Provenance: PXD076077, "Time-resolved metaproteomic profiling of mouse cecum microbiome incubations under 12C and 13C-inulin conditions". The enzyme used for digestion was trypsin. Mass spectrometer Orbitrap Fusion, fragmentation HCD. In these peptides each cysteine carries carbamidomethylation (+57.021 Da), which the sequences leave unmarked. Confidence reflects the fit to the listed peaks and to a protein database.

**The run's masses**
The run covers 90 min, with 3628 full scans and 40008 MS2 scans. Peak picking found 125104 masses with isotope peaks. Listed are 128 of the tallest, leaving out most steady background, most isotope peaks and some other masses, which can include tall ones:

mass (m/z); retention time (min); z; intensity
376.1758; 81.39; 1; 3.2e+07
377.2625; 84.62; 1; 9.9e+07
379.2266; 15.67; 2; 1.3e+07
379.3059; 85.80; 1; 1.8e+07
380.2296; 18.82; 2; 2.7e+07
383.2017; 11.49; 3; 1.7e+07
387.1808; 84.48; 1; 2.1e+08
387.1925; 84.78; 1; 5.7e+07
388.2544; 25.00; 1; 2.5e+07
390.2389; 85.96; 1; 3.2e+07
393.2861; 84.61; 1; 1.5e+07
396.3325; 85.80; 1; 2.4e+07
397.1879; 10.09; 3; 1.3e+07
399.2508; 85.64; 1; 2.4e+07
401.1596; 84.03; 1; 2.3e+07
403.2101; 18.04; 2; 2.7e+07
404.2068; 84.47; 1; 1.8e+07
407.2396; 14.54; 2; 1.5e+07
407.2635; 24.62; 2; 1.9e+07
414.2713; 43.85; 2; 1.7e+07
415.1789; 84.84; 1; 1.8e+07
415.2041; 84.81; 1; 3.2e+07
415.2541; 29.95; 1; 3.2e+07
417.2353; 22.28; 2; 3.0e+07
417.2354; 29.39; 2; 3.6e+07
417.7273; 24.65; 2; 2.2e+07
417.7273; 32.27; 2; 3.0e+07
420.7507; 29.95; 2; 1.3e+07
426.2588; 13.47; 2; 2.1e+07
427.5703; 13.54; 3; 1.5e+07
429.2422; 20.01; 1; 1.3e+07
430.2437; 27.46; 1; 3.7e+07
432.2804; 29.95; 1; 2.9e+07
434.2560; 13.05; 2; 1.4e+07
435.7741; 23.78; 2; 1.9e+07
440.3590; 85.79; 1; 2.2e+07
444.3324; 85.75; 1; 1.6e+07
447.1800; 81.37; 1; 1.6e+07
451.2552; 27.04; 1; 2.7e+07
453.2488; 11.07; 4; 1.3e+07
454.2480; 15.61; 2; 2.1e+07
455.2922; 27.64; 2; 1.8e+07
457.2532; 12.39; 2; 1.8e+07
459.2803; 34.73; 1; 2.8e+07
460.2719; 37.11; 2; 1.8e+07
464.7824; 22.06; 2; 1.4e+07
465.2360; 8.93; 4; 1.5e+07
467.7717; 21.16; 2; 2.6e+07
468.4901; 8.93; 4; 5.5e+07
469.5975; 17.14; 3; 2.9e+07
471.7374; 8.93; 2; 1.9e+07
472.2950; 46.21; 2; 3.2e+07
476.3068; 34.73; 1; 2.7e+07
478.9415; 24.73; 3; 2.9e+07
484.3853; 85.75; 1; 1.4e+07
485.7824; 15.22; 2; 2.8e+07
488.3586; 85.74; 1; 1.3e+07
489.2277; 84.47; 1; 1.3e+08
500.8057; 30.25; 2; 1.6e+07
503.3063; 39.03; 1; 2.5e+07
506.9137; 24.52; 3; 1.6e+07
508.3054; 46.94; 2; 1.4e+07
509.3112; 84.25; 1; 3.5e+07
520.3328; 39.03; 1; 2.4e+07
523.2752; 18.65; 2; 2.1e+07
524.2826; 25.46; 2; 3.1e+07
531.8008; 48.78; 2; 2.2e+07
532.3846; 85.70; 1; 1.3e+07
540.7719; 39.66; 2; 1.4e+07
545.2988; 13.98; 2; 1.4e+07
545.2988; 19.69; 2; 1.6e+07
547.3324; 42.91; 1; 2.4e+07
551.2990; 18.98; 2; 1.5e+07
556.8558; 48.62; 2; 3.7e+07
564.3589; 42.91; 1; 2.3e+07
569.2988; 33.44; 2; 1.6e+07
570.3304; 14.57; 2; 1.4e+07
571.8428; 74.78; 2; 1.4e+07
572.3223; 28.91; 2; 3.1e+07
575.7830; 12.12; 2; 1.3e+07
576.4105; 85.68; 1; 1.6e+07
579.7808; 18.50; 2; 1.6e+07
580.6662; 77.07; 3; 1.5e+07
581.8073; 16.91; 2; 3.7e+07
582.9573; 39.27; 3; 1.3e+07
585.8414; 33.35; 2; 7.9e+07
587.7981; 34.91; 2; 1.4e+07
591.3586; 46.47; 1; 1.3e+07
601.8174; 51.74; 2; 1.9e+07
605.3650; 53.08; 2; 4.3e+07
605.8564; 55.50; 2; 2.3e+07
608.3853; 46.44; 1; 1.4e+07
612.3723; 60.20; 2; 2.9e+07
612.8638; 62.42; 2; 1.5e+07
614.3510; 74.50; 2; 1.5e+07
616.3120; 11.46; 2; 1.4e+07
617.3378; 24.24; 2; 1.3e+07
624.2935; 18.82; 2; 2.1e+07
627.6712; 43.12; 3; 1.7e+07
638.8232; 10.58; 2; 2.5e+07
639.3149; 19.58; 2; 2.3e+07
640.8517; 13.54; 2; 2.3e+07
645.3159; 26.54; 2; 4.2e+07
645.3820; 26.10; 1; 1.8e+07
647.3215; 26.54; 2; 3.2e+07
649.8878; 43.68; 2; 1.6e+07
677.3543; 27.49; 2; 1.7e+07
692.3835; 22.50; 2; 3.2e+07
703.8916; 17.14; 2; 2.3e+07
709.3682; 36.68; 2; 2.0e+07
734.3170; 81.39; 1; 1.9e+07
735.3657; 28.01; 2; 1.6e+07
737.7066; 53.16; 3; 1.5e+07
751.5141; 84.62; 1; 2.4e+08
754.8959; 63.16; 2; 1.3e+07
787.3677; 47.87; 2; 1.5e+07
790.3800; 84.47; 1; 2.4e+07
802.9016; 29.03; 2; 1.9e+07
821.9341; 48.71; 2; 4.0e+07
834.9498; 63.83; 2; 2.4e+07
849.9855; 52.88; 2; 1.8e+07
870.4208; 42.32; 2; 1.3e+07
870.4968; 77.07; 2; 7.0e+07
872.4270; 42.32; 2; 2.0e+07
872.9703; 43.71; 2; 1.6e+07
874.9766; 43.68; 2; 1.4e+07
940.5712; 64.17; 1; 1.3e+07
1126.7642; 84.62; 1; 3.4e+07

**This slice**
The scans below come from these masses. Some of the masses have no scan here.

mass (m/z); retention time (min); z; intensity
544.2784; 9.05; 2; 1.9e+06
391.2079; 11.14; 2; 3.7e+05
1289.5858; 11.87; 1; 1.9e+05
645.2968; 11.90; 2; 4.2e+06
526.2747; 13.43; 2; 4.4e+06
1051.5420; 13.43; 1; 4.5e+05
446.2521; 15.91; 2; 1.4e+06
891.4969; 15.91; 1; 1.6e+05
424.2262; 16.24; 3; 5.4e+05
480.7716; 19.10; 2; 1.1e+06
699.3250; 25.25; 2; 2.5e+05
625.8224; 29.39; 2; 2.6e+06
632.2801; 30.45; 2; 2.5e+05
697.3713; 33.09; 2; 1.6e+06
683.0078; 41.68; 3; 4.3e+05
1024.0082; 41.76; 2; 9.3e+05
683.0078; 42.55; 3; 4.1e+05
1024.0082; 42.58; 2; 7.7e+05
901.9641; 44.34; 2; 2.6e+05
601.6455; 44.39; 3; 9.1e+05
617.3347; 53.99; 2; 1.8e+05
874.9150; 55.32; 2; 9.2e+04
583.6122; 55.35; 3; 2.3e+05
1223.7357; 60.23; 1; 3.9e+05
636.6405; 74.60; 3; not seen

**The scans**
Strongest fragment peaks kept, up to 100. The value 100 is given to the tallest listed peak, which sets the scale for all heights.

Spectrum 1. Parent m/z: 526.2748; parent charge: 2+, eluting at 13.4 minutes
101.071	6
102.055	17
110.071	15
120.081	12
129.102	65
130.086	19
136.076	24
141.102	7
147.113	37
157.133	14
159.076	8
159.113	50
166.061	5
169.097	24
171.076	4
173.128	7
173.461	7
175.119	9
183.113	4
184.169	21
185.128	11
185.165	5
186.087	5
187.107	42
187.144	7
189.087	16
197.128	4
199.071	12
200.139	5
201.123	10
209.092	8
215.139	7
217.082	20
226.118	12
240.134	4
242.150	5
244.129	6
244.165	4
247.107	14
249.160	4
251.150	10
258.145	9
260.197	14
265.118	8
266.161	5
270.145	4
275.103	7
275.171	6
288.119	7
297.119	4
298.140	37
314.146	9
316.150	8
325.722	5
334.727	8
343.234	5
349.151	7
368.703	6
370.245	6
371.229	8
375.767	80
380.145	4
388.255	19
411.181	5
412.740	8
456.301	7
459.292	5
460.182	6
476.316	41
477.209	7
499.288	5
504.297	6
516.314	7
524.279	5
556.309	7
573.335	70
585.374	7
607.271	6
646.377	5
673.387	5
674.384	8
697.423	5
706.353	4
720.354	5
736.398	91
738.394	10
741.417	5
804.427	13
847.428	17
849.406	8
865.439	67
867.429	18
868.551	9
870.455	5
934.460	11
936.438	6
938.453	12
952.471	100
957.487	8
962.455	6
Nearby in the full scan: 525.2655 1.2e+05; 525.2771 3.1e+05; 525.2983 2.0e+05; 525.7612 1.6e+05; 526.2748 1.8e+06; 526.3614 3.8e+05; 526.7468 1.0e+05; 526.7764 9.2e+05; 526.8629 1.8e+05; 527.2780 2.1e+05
Top hit: VSEYGQQLK (very strong, 99%)
Fragment annotation: 147.11: y1 | 260.20: y2 | 388.26: y3 | 516.31: y4 | 573.34: y5 | 736.40: y6 | 368.70: y6++ | 865.44: y7 | 952.47: y8 | 187.11: b2 | 316.15: b3 | 129.10: y1-H2O | 130.09: y1-NH3 | 370.25: y3-H2O | 371.23: y3-NH3 | 499.29: y4-NH3 | 556.31: y5-NH3 | 847.43: y7-H2O | 934.46: y8-H2O | 169.10: b2-H2O | 298.14: b3-H2O | 159.11: a2 | 186.09: internal GQ | 189.09: internal SE-CO | 199.07: internal SE-H2O | 217.08: internal SE | 242.15: internal QL | 314.15: internal GQQ | 349.15: internal YGQ | 380.15: internal SEY | 477.21: internal YGQQ | 101.07: immonium Q | 102.06: immonium E | 136.08: immonium Y

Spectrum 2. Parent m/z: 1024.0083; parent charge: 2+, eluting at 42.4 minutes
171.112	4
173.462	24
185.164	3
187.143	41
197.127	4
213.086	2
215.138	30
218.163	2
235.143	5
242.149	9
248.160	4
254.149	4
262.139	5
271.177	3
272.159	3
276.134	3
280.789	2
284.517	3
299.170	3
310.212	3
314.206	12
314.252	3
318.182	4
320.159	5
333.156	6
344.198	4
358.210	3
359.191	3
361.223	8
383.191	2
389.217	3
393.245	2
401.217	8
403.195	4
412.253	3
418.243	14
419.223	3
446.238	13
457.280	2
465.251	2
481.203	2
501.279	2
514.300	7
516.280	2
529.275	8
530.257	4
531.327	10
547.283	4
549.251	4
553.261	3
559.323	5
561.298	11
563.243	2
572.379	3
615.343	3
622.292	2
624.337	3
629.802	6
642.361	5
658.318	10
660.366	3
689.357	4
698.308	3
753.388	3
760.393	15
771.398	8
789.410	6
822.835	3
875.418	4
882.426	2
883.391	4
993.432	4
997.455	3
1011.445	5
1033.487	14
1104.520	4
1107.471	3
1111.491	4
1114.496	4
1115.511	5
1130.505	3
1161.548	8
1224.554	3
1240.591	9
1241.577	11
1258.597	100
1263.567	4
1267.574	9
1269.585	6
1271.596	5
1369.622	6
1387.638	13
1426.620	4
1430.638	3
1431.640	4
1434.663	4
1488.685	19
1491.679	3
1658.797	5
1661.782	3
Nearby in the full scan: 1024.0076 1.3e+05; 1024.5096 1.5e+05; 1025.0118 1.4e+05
Top hit: LGAFGLTEPGAGTDAQGQQTK (very strong, 99%)
Fragment annotation: 248.16: y2 | 561.30: y5 | 689.36: y6 | 760.39: y7 | 875.42: y8 | 1033.49: y10 | 1104.52: y11 | 1161.55: y12 | 1258.60: y13 | 629.80: y13++ | 1387.64: y14 | 1488.69: y15 | 1658.80: y17 | 171.11: b2 | 242.15: b3 | 389.22: b4 | 446.24: b5 | 559.32: b6 | 660.37: b7 | 789.41: b8 | 358.21: y3-H2O | 359.19: y3-NH3 | 1240.59: y13-H2O | 1241.58: y13-NH3 | 1369.62: y14-H2O | 642.36: b7-H2O | 771.40: b8-H2O | 361.22: a4 | 418.24: a5 | 531.33: a6 | 187.14: internal LT-CO | 197.13: internal LT-H2O | 215.14: internal LT | 254.15: internal GLT-H2O | 272.16: internal GLT | 276.13: internal GAF | 318.18: internal FGL | 333.16: internal GAFG

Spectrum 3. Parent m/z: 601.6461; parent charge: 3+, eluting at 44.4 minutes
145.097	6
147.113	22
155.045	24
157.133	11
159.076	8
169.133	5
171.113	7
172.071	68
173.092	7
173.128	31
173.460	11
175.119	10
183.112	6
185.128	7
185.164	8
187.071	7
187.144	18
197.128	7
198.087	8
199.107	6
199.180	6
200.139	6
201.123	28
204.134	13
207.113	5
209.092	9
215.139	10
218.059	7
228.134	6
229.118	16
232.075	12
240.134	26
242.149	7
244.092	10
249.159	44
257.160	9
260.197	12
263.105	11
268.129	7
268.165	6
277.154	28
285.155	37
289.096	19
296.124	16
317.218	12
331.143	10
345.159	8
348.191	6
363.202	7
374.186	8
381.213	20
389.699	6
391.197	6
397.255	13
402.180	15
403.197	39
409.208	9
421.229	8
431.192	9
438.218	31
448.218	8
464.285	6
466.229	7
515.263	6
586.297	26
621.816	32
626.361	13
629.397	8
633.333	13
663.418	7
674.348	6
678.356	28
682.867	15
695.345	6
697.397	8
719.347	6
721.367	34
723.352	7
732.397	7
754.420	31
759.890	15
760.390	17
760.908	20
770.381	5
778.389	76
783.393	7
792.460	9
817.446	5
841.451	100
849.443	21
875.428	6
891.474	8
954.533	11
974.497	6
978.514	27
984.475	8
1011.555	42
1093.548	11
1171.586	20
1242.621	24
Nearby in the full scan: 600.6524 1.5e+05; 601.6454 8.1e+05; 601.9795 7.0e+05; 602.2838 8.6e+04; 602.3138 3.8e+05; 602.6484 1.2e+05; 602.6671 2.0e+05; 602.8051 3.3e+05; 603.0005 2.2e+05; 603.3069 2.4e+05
Top hit: GNLYIACGISGATQHLK (very strong, 99%)
Fragment annotation: 147.11: y1 | 260.20: y2 | 397.26: y3 | 626.36: y5 | 697.40: y6 | 754.42: y7 | 841.45: y8 | 421.23: y8++ | 954.53: y9 | 1011.56: y10 | 1171.59: y11 | 586.30: y11++ | 1242.62: y12 | 621.82: y12++ | 678.36: y13++ | 759.89: y14++ | 172.07: b2 | 285.16: b3 | 448.22: b4 | 155.05: b2-NH3 | 268.13: b3-NH3 | 431.19: b4-NH3 | 257.16: a3 | 289.10: internal ACG | 331.14: internal CGI | 345.16: internal IAC | 348.19: internal YIA | 391.20: internal NLY | 402.18: internal IACG | 760.39: y14++ 13C

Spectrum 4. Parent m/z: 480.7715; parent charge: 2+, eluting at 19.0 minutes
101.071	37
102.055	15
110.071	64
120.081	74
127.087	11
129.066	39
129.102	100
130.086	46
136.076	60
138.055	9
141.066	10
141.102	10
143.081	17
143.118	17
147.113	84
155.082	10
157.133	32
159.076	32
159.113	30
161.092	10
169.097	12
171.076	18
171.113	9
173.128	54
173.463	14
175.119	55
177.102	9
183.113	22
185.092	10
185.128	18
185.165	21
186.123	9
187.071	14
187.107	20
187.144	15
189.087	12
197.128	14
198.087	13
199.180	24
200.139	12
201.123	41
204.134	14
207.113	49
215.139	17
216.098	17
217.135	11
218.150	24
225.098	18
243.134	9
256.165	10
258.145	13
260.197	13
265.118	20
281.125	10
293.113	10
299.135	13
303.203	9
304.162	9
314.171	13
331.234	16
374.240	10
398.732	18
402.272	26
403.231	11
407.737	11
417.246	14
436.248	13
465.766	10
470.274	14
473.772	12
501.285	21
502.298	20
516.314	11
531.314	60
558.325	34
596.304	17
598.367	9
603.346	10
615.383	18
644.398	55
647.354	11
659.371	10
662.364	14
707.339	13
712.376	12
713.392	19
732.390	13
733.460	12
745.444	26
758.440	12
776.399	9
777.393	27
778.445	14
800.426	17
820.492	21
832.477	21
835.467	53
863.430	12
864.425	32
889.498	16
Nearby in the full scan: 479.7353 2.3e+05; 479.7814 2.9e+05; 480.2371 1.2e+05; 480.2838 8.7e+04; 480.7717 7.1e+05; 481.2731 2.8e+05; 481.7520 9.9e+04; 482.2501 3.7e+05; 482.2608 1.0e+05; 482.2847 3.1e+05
Top hit: unknown

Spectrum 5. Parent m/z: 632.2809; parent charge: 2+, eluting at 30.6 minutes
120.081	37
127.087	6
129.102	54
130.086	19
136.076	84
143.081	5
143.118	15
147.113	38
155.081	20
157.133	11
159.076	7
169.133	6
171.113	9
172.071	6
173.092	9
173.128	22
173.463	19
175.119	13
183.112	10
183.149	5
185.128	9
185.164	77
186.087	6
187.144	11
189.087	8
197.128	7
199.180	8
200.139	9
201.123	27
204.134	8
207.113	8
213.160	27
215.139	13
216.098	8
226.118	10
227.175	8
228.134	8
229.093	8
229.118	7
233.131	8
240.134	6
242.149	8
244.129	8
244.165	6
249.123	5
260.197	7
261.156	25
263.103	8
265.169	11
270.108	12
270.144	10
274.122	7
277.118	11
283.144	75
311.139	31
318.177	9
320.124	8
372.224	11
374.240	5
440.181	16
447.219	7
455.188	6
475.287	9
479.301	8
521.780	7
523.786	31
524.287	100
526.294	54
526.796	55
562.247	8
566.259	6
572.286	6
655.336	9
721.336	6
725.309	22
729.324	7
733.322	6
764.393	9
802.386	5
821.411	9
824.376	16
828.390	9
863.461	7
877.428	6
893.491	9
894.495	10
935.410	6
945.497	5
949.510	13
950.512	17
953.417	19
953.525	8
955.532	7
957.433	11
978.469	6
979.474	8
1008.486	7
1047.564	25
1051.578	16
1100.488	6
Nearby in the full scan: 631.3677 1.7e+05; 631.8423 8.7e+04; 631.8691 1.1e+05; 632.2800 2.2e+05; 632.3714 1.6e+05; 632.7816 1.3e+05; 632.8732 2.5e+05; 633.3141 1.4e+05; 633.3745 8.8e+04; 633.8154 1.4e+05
Top hit: YFEVYDENGK (very strong, 99%)
Fragment annotation: 147.11: y1 | 204.13: y2 | 318.18: y3 | 447.22: y4 | 562.25: y5 | 725.31: y6 | 824.38: y7 | 953.42: y8 | 1100.49: y9 | 311.14: b2 | 440.18: b3 | 129.10: y1-H2O | 130.09: y1-NH3 | 935.41: y8-H2O | 283.14: a2 | 120.08: immonium F | 136.08: immonium Y

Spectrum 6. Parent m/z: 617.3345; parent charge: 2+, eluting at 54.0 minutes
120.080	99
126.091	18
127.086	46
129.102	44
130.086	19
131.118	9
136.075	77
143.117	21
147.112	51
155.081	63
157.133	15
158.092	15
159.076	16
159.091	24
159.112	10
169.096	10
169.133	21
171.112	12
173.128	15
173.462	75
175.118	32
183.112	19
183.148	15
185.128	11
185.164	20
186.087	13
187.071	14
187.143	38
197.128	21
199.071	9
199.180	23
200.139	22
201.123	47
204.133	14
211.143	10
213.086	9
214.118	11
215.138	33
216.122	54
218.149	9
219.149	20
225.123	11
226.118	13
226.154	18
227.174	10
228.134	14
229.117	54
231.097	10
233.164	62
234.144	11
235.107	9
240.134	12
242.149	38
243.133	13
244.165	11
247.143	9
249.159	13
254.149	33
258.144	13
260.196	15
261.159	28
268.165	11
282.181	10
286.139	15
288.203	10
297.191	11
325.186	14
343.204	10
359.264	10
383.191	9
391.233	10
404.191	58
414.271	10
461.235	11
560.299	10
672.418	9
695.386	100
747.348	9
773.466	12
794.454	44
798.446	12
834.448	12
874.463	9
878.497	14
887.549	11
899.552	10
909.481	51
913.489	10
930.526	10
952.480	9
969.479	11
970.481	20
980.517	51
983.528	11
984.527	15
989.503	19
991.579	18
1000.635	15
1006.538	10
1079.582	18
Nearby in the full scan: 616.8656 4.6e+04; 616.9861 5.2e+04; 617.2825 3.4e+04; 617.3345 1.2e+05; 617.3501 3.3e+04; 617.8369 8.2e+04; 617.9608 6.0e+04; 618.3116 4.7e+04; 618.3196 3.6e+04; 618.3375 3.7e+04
Top hit: GPVADVPIYFR (very strong, 99%)
Fragment annotation: 175.12: y1 | 695.39: y5 | 794.45: y6 | 909.48: y7 | 980.52: y8 | 1079.58: y9 | 155.08: b2 | 254.15: b3 | 325.19: b4 | 158.09: y1-NH3 | 127.09: a2 | 226.15: a3 | 297.19: a4 | 268.17: internal PVA | 286.14: internal VAD | 383.19: internal PVAD | 120.08: immonium F | 136.08: immonium Y

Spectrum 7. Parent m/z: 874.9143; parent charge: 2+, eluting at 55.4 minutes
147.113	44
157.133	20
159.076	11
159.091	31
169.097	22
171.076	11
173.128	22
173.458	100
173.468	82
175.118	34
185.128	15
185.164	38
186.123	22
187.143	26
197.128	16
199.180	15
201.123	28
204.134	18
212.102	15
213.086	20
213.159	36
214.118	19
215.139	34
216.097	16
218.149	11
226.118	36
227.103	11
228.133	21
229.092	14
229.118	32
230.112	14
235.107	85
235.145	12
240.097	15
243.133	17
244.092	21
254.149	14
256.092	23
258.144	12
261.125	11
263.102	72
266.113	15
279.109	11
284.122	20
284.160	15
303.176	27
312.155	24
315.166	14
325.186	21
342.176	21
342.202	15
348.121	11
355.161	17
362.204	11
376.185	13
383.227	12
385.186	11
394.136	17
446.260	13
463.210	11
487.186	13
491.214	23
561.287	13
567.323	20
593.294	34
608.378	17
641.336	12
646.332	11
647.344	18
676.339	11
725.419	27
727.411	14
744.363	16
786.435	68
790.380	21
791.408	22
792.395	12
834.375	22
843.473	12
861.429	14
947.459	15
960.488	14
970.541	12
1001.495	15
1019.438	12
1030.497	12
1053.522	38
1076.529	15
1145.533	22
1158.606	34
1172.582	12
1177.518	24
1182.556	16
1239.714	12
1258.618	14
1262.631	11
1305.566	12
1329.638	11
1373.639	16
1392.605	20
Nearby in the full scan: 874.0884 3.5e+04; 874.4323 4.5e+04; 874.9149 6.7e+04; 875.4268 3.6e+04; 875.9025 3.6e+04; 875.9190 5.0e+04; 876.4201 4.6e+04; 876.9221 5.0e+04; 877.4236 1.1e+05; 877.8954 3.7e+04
Top hit: DFLDLDEDPKDLGEK (very strong, 99%)
Fragment annotation: 147.11: y1 | 446.26: y4 | 561.29: y5 | 786.44: y7 | 1030.50: y9 | 1145.53: y10 | 1258.62: y11 | 1373.64: y12 | 263.10: b2 | 376.19: b3 | 491.21: b4 | 258.14: y2-H2O | 315.17: y3-H2O | 235.11: a2

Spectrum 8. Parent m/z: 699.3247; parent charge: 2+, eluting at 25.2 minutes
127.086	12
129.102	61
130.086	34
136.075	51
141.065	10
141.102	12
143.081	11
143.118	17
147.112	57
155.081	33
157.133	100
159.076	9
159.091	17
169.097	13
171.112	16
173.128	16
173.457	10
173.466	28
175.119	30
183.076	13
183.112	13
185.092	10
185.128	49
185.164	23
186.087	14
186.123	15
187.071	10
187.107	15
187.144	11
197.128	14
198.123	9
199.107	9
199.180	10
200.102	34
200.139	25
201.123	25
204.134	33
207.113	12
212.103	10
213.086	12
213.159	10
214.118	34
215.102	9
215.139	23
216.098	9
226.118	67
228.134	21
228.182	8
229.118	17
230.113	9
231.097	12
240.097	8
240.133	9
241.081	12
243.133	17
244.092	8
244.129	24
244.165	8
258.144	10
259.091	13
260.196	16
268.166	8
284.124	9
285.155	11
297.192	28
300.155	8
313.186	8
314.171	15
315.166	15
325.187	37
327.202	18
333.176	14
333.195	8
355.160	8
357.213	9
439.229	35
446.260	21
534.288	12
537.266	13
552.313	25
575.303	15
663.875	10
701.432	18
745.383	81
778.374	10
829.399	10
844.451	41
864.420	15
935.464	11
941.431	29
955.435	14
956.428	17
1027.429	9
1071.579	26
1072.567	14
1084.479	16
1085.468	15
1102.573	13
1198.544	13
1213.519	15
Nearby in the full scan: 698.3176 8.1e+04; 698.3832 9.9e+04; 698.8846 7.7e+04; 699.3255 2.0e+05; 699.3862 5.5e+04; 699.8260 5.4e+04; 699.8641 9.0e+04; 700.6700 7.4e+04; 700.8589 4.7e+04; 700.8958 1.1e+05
Top hit: AQLEETTSEFDK (moderate, 65%)
Fragment annotation: 147.11: y1 | 1085.47: y9 | 1198.54: y10 | 200.10: b2 | 313.19: b3 | 129.10: y1-H2O | 130.09: y1-NH3 | 244.13: y2-H2O | 183.08: b2-NH3

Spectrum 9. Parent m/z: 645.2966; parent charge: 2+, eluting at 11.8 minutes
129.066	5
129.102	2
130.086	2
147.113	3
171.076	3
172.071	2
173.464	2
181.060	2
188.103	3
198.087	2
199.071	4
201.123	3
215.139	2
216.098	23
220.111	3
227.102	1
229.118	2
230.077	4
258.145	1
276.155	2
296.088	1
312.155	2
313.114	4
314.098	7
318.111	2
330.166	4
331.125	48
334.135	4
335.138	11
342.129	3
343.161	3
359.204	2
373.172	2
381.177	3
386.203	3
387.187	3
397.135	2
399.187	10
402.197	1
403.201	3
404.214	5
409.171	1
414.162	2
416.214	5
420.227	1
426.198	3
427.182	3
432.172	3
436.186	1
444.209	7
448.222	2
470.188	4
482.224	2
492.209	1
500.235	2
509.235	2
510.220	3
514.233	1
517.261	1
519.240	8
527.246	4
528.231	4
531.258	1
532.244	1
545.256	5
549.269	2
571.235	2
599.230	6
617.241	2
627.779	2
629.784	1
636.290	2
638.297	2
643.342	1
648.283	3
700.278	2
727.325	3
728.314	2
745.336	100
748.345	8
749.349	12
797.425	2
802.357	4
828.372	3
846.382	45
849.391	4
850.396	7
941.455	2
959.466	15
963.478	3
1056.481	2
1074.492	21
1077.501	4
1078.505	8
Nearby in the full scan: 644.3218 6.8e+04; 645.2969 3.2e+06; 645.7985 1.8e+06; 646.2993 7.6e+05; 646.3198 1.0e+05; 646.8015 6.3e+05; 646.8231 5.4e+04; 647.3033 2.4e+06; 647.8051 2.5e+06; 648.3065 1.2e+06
Top hit: TNDLTPEDQEK (very strong, 99%)
Fragment annotation: 147.11: y1 | 276.16: y2 | 404.21: y3 | 519.24: y4 | 648.28: y5 | 745.34: y6 | 373.17: y6++ | 846.38: y7 | 959.47: y8 | 1074.49: y9 | 216.10: b2 | 331.13: b3 | 444.21: b4 | 545.26: b5 | 129.10: y1-H2O | 130.09: y1-NH3 | 258.15: y2-H2O | 386.20: y3-H2O | 387.19: y3-NH3 | 727.33: y6-H2O | 728.31: y6-NH3 | 828.37: y7-H2O | 941.46: y8-H2O | 1056.48: y9-H2O | 198.09: b2-H2O | 199.07: b2-NH3 | 313.11: b3-H2O | 314.10: b3-NH3 | 426.20: b4-H2O | 427.18: b4-NH3 | 527.25: b5-H2O | 528.23: b5-NH3 | 188.10: a2 | 416.21: a4 | 517.26: a5 | 636.29: prec-H2O++ | 201.12: internal DL-CO | 215.14: internal LT | 227.10: internal PE | 229.12: internal DL | 230.08: internal ND | 312.16: internal DLT-H2O | 330.17: internal DLT | 342.13: internal PED | 343.16: internal NDL | 470.19: internal PEDQ | 599.23: internal PEDQE

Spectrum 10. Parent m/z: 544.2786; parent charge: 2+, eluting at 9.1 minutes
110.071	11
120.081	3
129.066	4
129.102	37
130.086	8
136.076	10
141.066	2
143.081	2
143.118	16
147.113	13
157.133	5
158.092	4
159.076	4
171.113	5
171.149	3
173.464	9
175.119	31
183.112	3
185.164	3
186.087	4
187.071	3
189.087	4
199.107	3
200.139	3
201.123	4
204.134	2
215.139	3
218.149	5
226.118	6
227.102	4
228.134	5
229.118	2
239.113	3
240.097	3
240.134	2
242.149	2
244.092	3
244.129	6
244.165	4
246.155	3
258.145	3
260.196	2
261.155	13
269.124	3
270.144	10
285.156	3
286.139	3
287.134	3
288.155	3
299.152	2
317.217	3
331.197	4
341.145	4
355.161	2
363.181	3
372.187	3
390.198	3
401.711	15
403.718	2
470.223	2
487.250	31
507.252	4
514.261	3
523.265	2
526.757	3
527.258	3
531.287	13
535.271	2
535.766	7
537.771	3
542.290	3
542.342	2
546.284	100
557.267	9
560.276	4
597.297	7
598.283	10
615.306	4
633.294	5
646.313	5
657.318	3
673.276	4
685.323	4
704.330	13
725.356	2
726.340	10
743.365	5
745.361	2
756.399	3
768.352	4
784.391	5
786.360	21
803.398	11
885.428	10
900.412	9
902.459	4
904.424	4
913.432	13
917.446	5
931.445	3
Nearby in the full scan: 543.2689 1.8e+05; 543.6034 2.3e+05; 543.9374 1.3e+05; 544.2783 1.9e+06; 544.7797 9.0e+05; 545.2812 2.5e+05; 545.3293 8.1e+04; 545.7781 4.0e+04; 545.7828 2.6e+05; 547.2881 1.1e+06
Top hit: GIDRDQVER (very strong, 99%)
Fragment annotation: 175.12: y1 | 531.29: y4 | 646.31: y5 | 401.71: y6++ | 917.45: y7 | 171.11: b2 | 286.14: b3 | 557.27: b5 | 685.32: b6 | 784.39: b7 | 913.43: b8 | 158.09: y1-NH3 | 287.13: y2-NH3 | 514.26: y4-NH3 | 900.41: y7-NH3 | 507.25: y8-NH3++ | 143.12: a2 | 258.15: a3 | 756.40: a7 | 535.27: prec-H2O++ | 535.77: prec-NH3++

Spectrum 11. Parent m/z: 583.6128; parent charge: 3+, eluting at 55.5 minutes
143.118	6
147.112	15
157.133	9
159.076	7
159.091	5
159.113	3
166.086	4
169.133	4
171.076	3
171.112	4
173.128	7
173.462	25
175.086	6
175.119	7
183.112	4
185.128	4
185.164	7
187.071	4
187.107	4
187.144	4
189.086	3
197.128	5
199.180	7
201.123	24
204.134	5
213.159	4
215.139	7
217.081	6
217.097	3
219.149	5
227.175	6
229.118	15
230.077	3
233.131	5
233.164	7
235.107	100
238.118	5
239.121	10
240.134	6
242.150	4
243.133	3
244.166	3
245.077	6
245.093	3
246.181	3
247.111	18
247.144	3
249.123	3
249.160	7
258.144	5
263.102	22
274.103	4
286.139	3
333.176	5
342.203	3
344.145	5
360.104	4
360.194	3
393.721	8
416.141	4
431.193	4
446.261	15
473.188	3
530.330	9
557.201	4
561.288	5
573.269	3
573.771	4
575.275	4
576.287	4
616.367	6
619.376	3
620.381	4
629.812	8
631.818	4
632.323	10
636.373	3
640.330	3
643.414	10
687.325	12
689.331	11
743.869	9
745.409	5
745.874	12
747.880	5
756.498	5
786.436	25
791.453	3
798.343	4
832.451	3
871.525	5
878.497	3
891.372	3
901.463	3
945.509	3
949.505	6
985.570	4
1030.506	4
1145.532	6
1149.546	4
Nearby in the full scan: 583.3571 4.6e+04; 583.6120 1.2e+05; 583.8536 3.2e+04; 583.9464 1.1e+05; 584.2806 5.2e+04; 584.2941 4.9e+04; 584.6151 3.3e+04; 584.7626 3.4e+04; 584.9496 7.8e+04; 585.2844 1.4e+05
The same neutral mass as scan 7, at another charge and at about the same time. Recurring here: scan 7's b2, y1, y4, y5, y7, y9 and y10.
Top hit: DFLDLDEDPKDLGEK (very strong, 99%)
Fragment annotation: 147.11: y1 | 333.18: y3 | 446.26: y4 | 561.29: y5 | 786.44: y7 | 393.72: y7++ | 901.46: y8 | 1030.51: y9 | 1145.53: y10 | 573.27: y10++ | 629.81: y11++ | 687.33: y12++ | 743.87: y13++ | 263.10: b2 | 258.14: y2-H2O | 245.09: b2-H2O | 235.11: a2 | 286.14: internal DLG | 342.20: internal LDL | 344.15: internal DLD | 360.10: internal DED | 473.19: internal DLDE | 640.33: internal PKDLGE | 573.77: y10++ 13C

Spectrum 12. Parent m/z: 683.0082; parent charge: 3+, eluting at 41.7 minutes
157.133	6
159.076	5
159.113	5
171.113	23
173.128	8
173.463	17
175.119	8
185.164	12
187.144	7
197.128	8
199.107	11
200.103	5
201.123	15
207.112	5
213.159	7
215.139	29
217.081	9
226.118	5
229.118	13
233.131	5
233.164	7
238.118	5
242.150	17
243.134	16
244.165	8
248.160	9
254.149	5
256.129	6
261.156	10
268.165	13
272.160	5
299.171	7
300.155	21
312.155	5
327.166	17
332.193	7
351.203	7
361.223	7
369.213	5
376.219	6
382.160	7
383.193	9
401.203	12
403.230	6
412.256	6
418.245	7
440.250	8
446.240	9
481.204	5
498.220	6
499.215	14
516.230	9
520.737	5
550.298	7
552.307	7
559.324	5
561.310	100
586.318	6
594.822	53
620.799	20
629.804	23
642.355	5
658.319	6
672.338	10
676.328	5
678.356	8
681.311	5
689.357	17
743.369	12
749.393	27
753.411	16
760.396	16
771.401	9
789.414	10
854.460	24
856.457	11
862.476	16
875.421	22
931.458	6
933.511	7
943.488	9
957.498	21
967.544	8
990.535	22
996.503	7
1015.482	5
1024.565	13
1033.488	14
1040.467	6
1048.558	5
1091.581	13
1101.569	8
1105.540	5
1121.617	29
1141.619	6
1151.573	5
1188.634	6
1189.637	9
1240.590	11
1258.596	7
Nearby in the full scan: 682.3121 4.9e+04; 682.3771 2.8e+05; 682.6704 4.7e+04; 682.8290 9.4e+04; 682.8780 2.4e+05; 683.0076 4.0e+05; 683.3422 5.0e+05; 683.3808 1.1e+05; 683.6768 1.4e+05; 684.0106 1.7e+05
Same neutral mass as scan 2, in a different charge state. Shared peaks include that scan's b8, y2, y6, y7, y8, y10, y13 and y13++.
Top hit: LGAFGLTEPGAGTDAQGQQTK (very strong, 99%)
Fragment annotation: 248.16: y2 | 376.22: y3 | 689.36: y6 | 760.40: y7 | 875.42: y8 | 1033.49: y10 | 1258.60: y13 | 629.80: y13++ | 171.11: b2 | 242.15: b3 | 446.24: b5 | 559.32: b6 | 789.41: b8 | 943.49: b10 | 743.37: y7-NH3 | 1015.48: y10-H2O | 1240.59: y13-H2O | 620.80: y13-H2O++ | 642.36: b7-H2O | 771.40: b8-H2O | 418.25: a5 | 226.12: internal PGA | 254.15: internal GLT-H2O | 272.16: internal GLT | 401.20: internal GLTE | 499.22: internal PGAGTD

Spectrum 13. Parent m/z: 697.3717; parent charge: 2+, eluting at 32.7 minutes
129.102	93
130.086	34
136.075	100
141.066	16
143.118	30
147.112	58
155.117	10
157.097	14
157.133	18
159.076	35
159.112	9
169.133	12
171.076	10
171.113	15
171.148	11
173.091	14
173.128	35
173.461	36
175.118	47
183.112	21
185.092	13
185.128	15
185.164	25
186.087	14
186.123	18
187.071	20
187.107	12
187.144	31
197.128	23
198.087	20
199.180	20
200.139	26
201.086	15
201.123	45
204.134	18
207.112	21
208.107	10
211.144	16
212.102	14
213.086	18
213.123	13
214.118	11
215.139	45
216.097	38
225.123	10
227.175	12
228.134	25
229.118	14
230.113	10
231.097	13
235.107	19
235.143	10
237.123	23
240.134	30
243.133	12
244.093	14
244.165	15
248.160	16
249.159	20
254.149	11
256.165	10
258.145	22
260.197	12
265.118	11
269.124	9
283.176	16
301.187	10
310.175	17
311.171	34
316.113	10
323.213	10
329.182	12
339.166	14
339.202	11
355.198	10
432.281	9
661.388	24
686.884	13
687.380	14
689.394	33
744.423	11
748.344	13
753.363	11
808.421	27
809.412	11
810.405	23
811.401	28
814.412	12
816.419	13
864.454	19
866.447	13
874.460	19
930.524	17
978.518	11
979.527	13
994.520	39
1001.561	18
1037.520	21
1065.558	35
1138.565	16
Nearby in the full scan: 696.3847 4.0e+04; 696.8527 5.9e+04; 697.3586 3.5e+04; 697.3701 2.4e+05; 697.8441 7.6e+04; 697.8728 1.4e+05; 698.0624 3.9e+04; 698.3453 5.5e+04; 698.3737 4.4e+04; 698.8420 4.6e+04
Top hit: GASLASVM[+15.9949]GATLATK (very strong, 99%)
Fragment annotation: 147.11: y1 | 248.16: y2 | 432.28: y4 | 661.39: y7 | 808.42: y8 | 994.52: y10 | 1065.56: y11 | 216.10: b3 | 329.18: b4 | 129.10: y1-H2O | 130.09: y1-NH3 | 301.19: y3-H2O | 744.42: y8-CH4SO | 930.52: y10-CH4SO | 1001.56: y11-CH4SO | 198.09: b3-H2O | 311.17: b4-H2O

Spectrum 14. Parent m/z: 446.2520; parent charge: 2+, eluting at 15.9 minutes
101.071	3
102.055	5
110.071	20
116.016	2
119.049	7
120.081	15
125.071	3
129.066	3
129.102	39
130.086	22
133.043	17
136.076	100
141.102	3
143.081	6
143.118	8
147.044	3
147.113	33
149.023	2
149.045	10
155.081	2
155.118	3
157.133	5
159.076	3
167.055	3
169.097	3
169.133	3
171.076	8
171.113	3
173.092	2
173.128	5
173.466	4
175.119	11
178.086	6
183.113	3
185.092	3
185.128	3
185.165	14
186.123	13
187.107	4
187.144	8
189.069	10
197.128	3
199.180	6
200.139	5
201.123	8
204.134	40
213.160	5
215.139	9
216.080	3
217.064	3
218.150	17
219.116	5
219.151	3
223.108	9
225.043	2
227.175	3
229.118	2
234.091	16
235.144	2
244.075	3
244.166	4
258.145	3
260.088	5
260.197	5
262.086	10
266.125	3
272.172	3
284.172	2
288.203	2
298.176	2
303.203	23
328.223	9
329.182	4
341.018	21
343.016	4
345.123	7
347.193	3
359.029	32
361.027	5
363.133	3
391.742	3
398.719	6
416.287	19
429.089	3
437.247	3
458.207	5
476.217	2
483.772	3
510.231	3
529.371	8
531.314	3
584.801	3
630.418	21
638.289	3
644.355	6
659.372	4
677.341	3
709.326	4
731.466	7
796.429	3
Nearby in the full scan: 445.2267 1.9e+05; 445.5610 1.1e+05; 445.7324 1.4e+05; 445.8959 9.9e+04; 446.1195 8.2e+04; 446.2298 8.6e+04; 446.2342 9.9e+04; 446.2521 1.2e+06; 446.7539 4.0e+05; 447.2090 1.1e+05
Top hit: CTTILVGK (very strong, 99%)
Fragment annotation: 147.11: y1 | 204.13: y2 | 303.20: y3 | 416.29: y4 | 529.37: y5 | 630.42: y6 | 731.47: y7 | 262.09: b2 | 363.13: b3 | 476.22: b4 | 129.10: y1-H2O | 130.09: y1-NH3 | 186.12: y2-H2O | 187.11: y2-NH3 | 244.08: b2-H2O | 345.12: b3-H2O | 458.21: b4-H2O | 133.04: a1 | 234.09: a2 | 437.25: prec-H2O++ | 328.22: internal TIL

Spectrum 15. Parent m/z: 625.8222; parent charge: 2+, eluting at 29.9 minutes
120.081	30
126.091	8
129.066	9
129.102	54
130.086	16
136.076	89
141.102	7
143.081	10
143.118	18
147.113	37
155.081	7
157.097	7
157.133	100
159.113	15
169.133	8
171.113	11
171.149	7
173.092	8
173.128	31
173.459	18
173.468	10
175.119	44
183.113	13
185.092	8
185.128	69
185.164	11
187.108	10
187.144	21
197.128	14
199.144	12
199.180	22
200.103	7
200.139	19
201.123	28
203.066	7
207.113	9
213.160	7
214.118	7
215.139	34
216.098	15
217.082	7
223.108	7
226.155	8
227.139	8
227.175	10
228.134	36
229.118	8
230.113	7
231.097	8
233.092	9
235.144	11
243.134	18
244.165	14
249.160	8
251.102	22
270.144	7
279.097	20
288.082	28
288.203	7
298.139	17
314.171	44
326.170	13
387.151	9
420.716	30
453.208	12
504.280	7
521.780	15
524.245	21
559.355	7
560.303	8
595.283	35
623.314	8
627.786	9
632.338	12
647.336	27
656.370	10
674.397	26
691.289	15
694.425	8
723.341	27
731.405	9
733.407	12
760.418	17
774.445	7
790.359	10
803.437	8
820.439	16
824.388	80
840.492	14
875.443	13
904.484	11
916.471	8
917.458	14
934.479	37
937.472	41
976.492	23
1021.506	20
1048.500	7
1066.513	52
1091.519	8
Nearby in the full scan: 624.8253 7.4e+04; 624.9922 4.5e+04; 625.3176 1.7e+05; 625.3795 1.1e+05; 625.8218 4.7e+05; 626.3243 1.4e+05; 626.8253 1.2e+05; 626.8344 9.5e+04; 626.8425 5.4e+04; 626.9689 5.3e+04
Top hit: AIEITQAAYDR (very strong, 99%)
Fragment annotation: 175.12: y1 | 453.21: y3 | 524.25: y4 | 595.28: y5 | 723.34: y6 | 824.39: y7 | 937.47: y8 | 1066.51: y9 | 185.13: b2 | 314.17: b3 | 1048.50: y9-H2O | 157.13: a2 | 136.08: immonium Y

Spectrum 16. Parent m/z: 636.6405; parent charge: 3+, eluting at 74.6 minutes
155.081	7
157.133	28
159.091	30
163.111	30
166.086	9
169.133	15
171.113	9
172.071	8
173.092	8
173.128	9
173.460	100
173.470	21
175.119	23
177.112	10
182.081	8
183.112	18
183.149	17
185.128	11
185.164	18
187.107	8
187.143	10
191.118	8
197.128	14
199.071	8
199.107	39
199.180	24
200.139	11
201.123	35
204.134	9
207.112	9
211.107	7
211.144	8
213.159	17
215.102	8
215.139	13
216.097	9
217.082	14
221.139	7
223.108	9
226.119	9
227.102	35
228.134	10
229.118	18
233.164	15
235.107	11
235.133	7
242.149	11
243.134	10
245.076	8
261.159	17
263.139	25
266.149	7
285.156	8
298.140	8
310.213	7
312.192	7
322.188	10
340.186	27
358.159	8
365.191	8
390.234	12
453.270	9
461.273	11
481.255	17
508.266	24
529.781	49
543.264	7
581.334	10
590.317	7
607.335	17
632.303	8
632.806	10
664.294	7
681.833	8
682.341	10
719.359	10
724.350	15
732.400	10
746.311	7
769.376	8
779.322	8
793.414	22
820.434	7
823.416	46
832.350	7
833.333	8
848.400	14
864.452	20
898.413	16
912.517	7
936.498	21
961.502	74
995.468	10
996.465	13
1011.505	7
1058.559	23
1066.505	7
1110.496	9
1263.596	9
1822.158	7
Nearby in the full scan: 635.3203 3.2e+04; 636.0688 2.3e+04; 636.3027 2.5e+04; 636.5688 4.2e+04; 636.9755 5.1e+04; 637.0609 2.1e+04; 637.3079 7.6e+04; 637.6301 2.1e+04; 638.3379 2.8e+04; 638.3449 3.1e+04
Top hit: EVYGNTDAPPAWVWFR (very strong, 99%)
Fragment annotation: 175.12: y1 | 322.19: y2 | 508.27: y3 | 607.34: y4 | 793.41: y5 | 864.45: y6 | 961.50: y7 | 481.26: y7++ | 1058.56: y8 | 529.78: y8++ | 229.12: b2 | 664.29: b6 | 779.32: b7 | 211.11: b2-H2O | 832.35: b8-H2O | 833.33: b8-NH3 | 201.12: a2 | 266.15: internal APP | 159.09: immonium W

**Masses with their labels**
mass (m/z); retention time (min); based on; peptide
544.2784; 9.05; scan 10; GIDRDQVER
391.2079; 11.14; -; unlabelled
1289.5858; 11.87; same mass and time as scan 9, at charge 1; TNDLTPEDQEK
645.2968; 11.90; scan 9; TNDLTPEDQEK
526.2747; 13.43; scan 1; VSEYGQQLK
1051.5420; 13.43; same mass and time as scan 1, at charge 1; VSEYGQQLK
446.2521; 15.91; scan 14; CTTILVGK
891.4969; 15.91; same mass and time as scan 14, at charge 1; CTTILVGK
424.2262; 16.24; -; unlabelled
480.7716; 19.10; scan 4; unlabelled
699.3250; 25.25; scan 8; AQLEETTSEFDK (uncertain)
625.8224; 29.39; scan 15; AIEITQAAYDR
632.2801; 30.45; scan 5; YFEVYDENGK
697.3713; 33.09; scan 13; GASLASVM[+15.9949]GATLATK
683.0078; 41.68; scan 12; LGAFGLTEPGAGTDAQGQQTK
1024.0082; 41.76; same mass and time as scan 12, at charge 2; LGAFGLTEPGAGTDAQGQQTK
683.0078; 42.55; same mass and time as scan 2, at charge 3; LGAFGLTEPGAGTDAQGQQTK
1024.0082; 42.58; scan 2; LGAFGLTEPGAGTDAQGQQTK
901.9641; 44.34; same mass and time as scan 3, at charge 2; GNLYIACGISGATQHLK
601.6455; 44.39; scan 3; GNLYIACGISGATQHLK
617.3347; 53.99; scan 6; GPVADVPIYFR
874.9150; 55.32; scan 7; DFLDLDEDPKDLGEK
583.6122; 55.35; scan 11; DFLDLDEDPKDLGEK
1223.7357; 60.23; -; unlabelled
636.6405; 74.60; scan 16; EVYGNTDAPPAWVWFR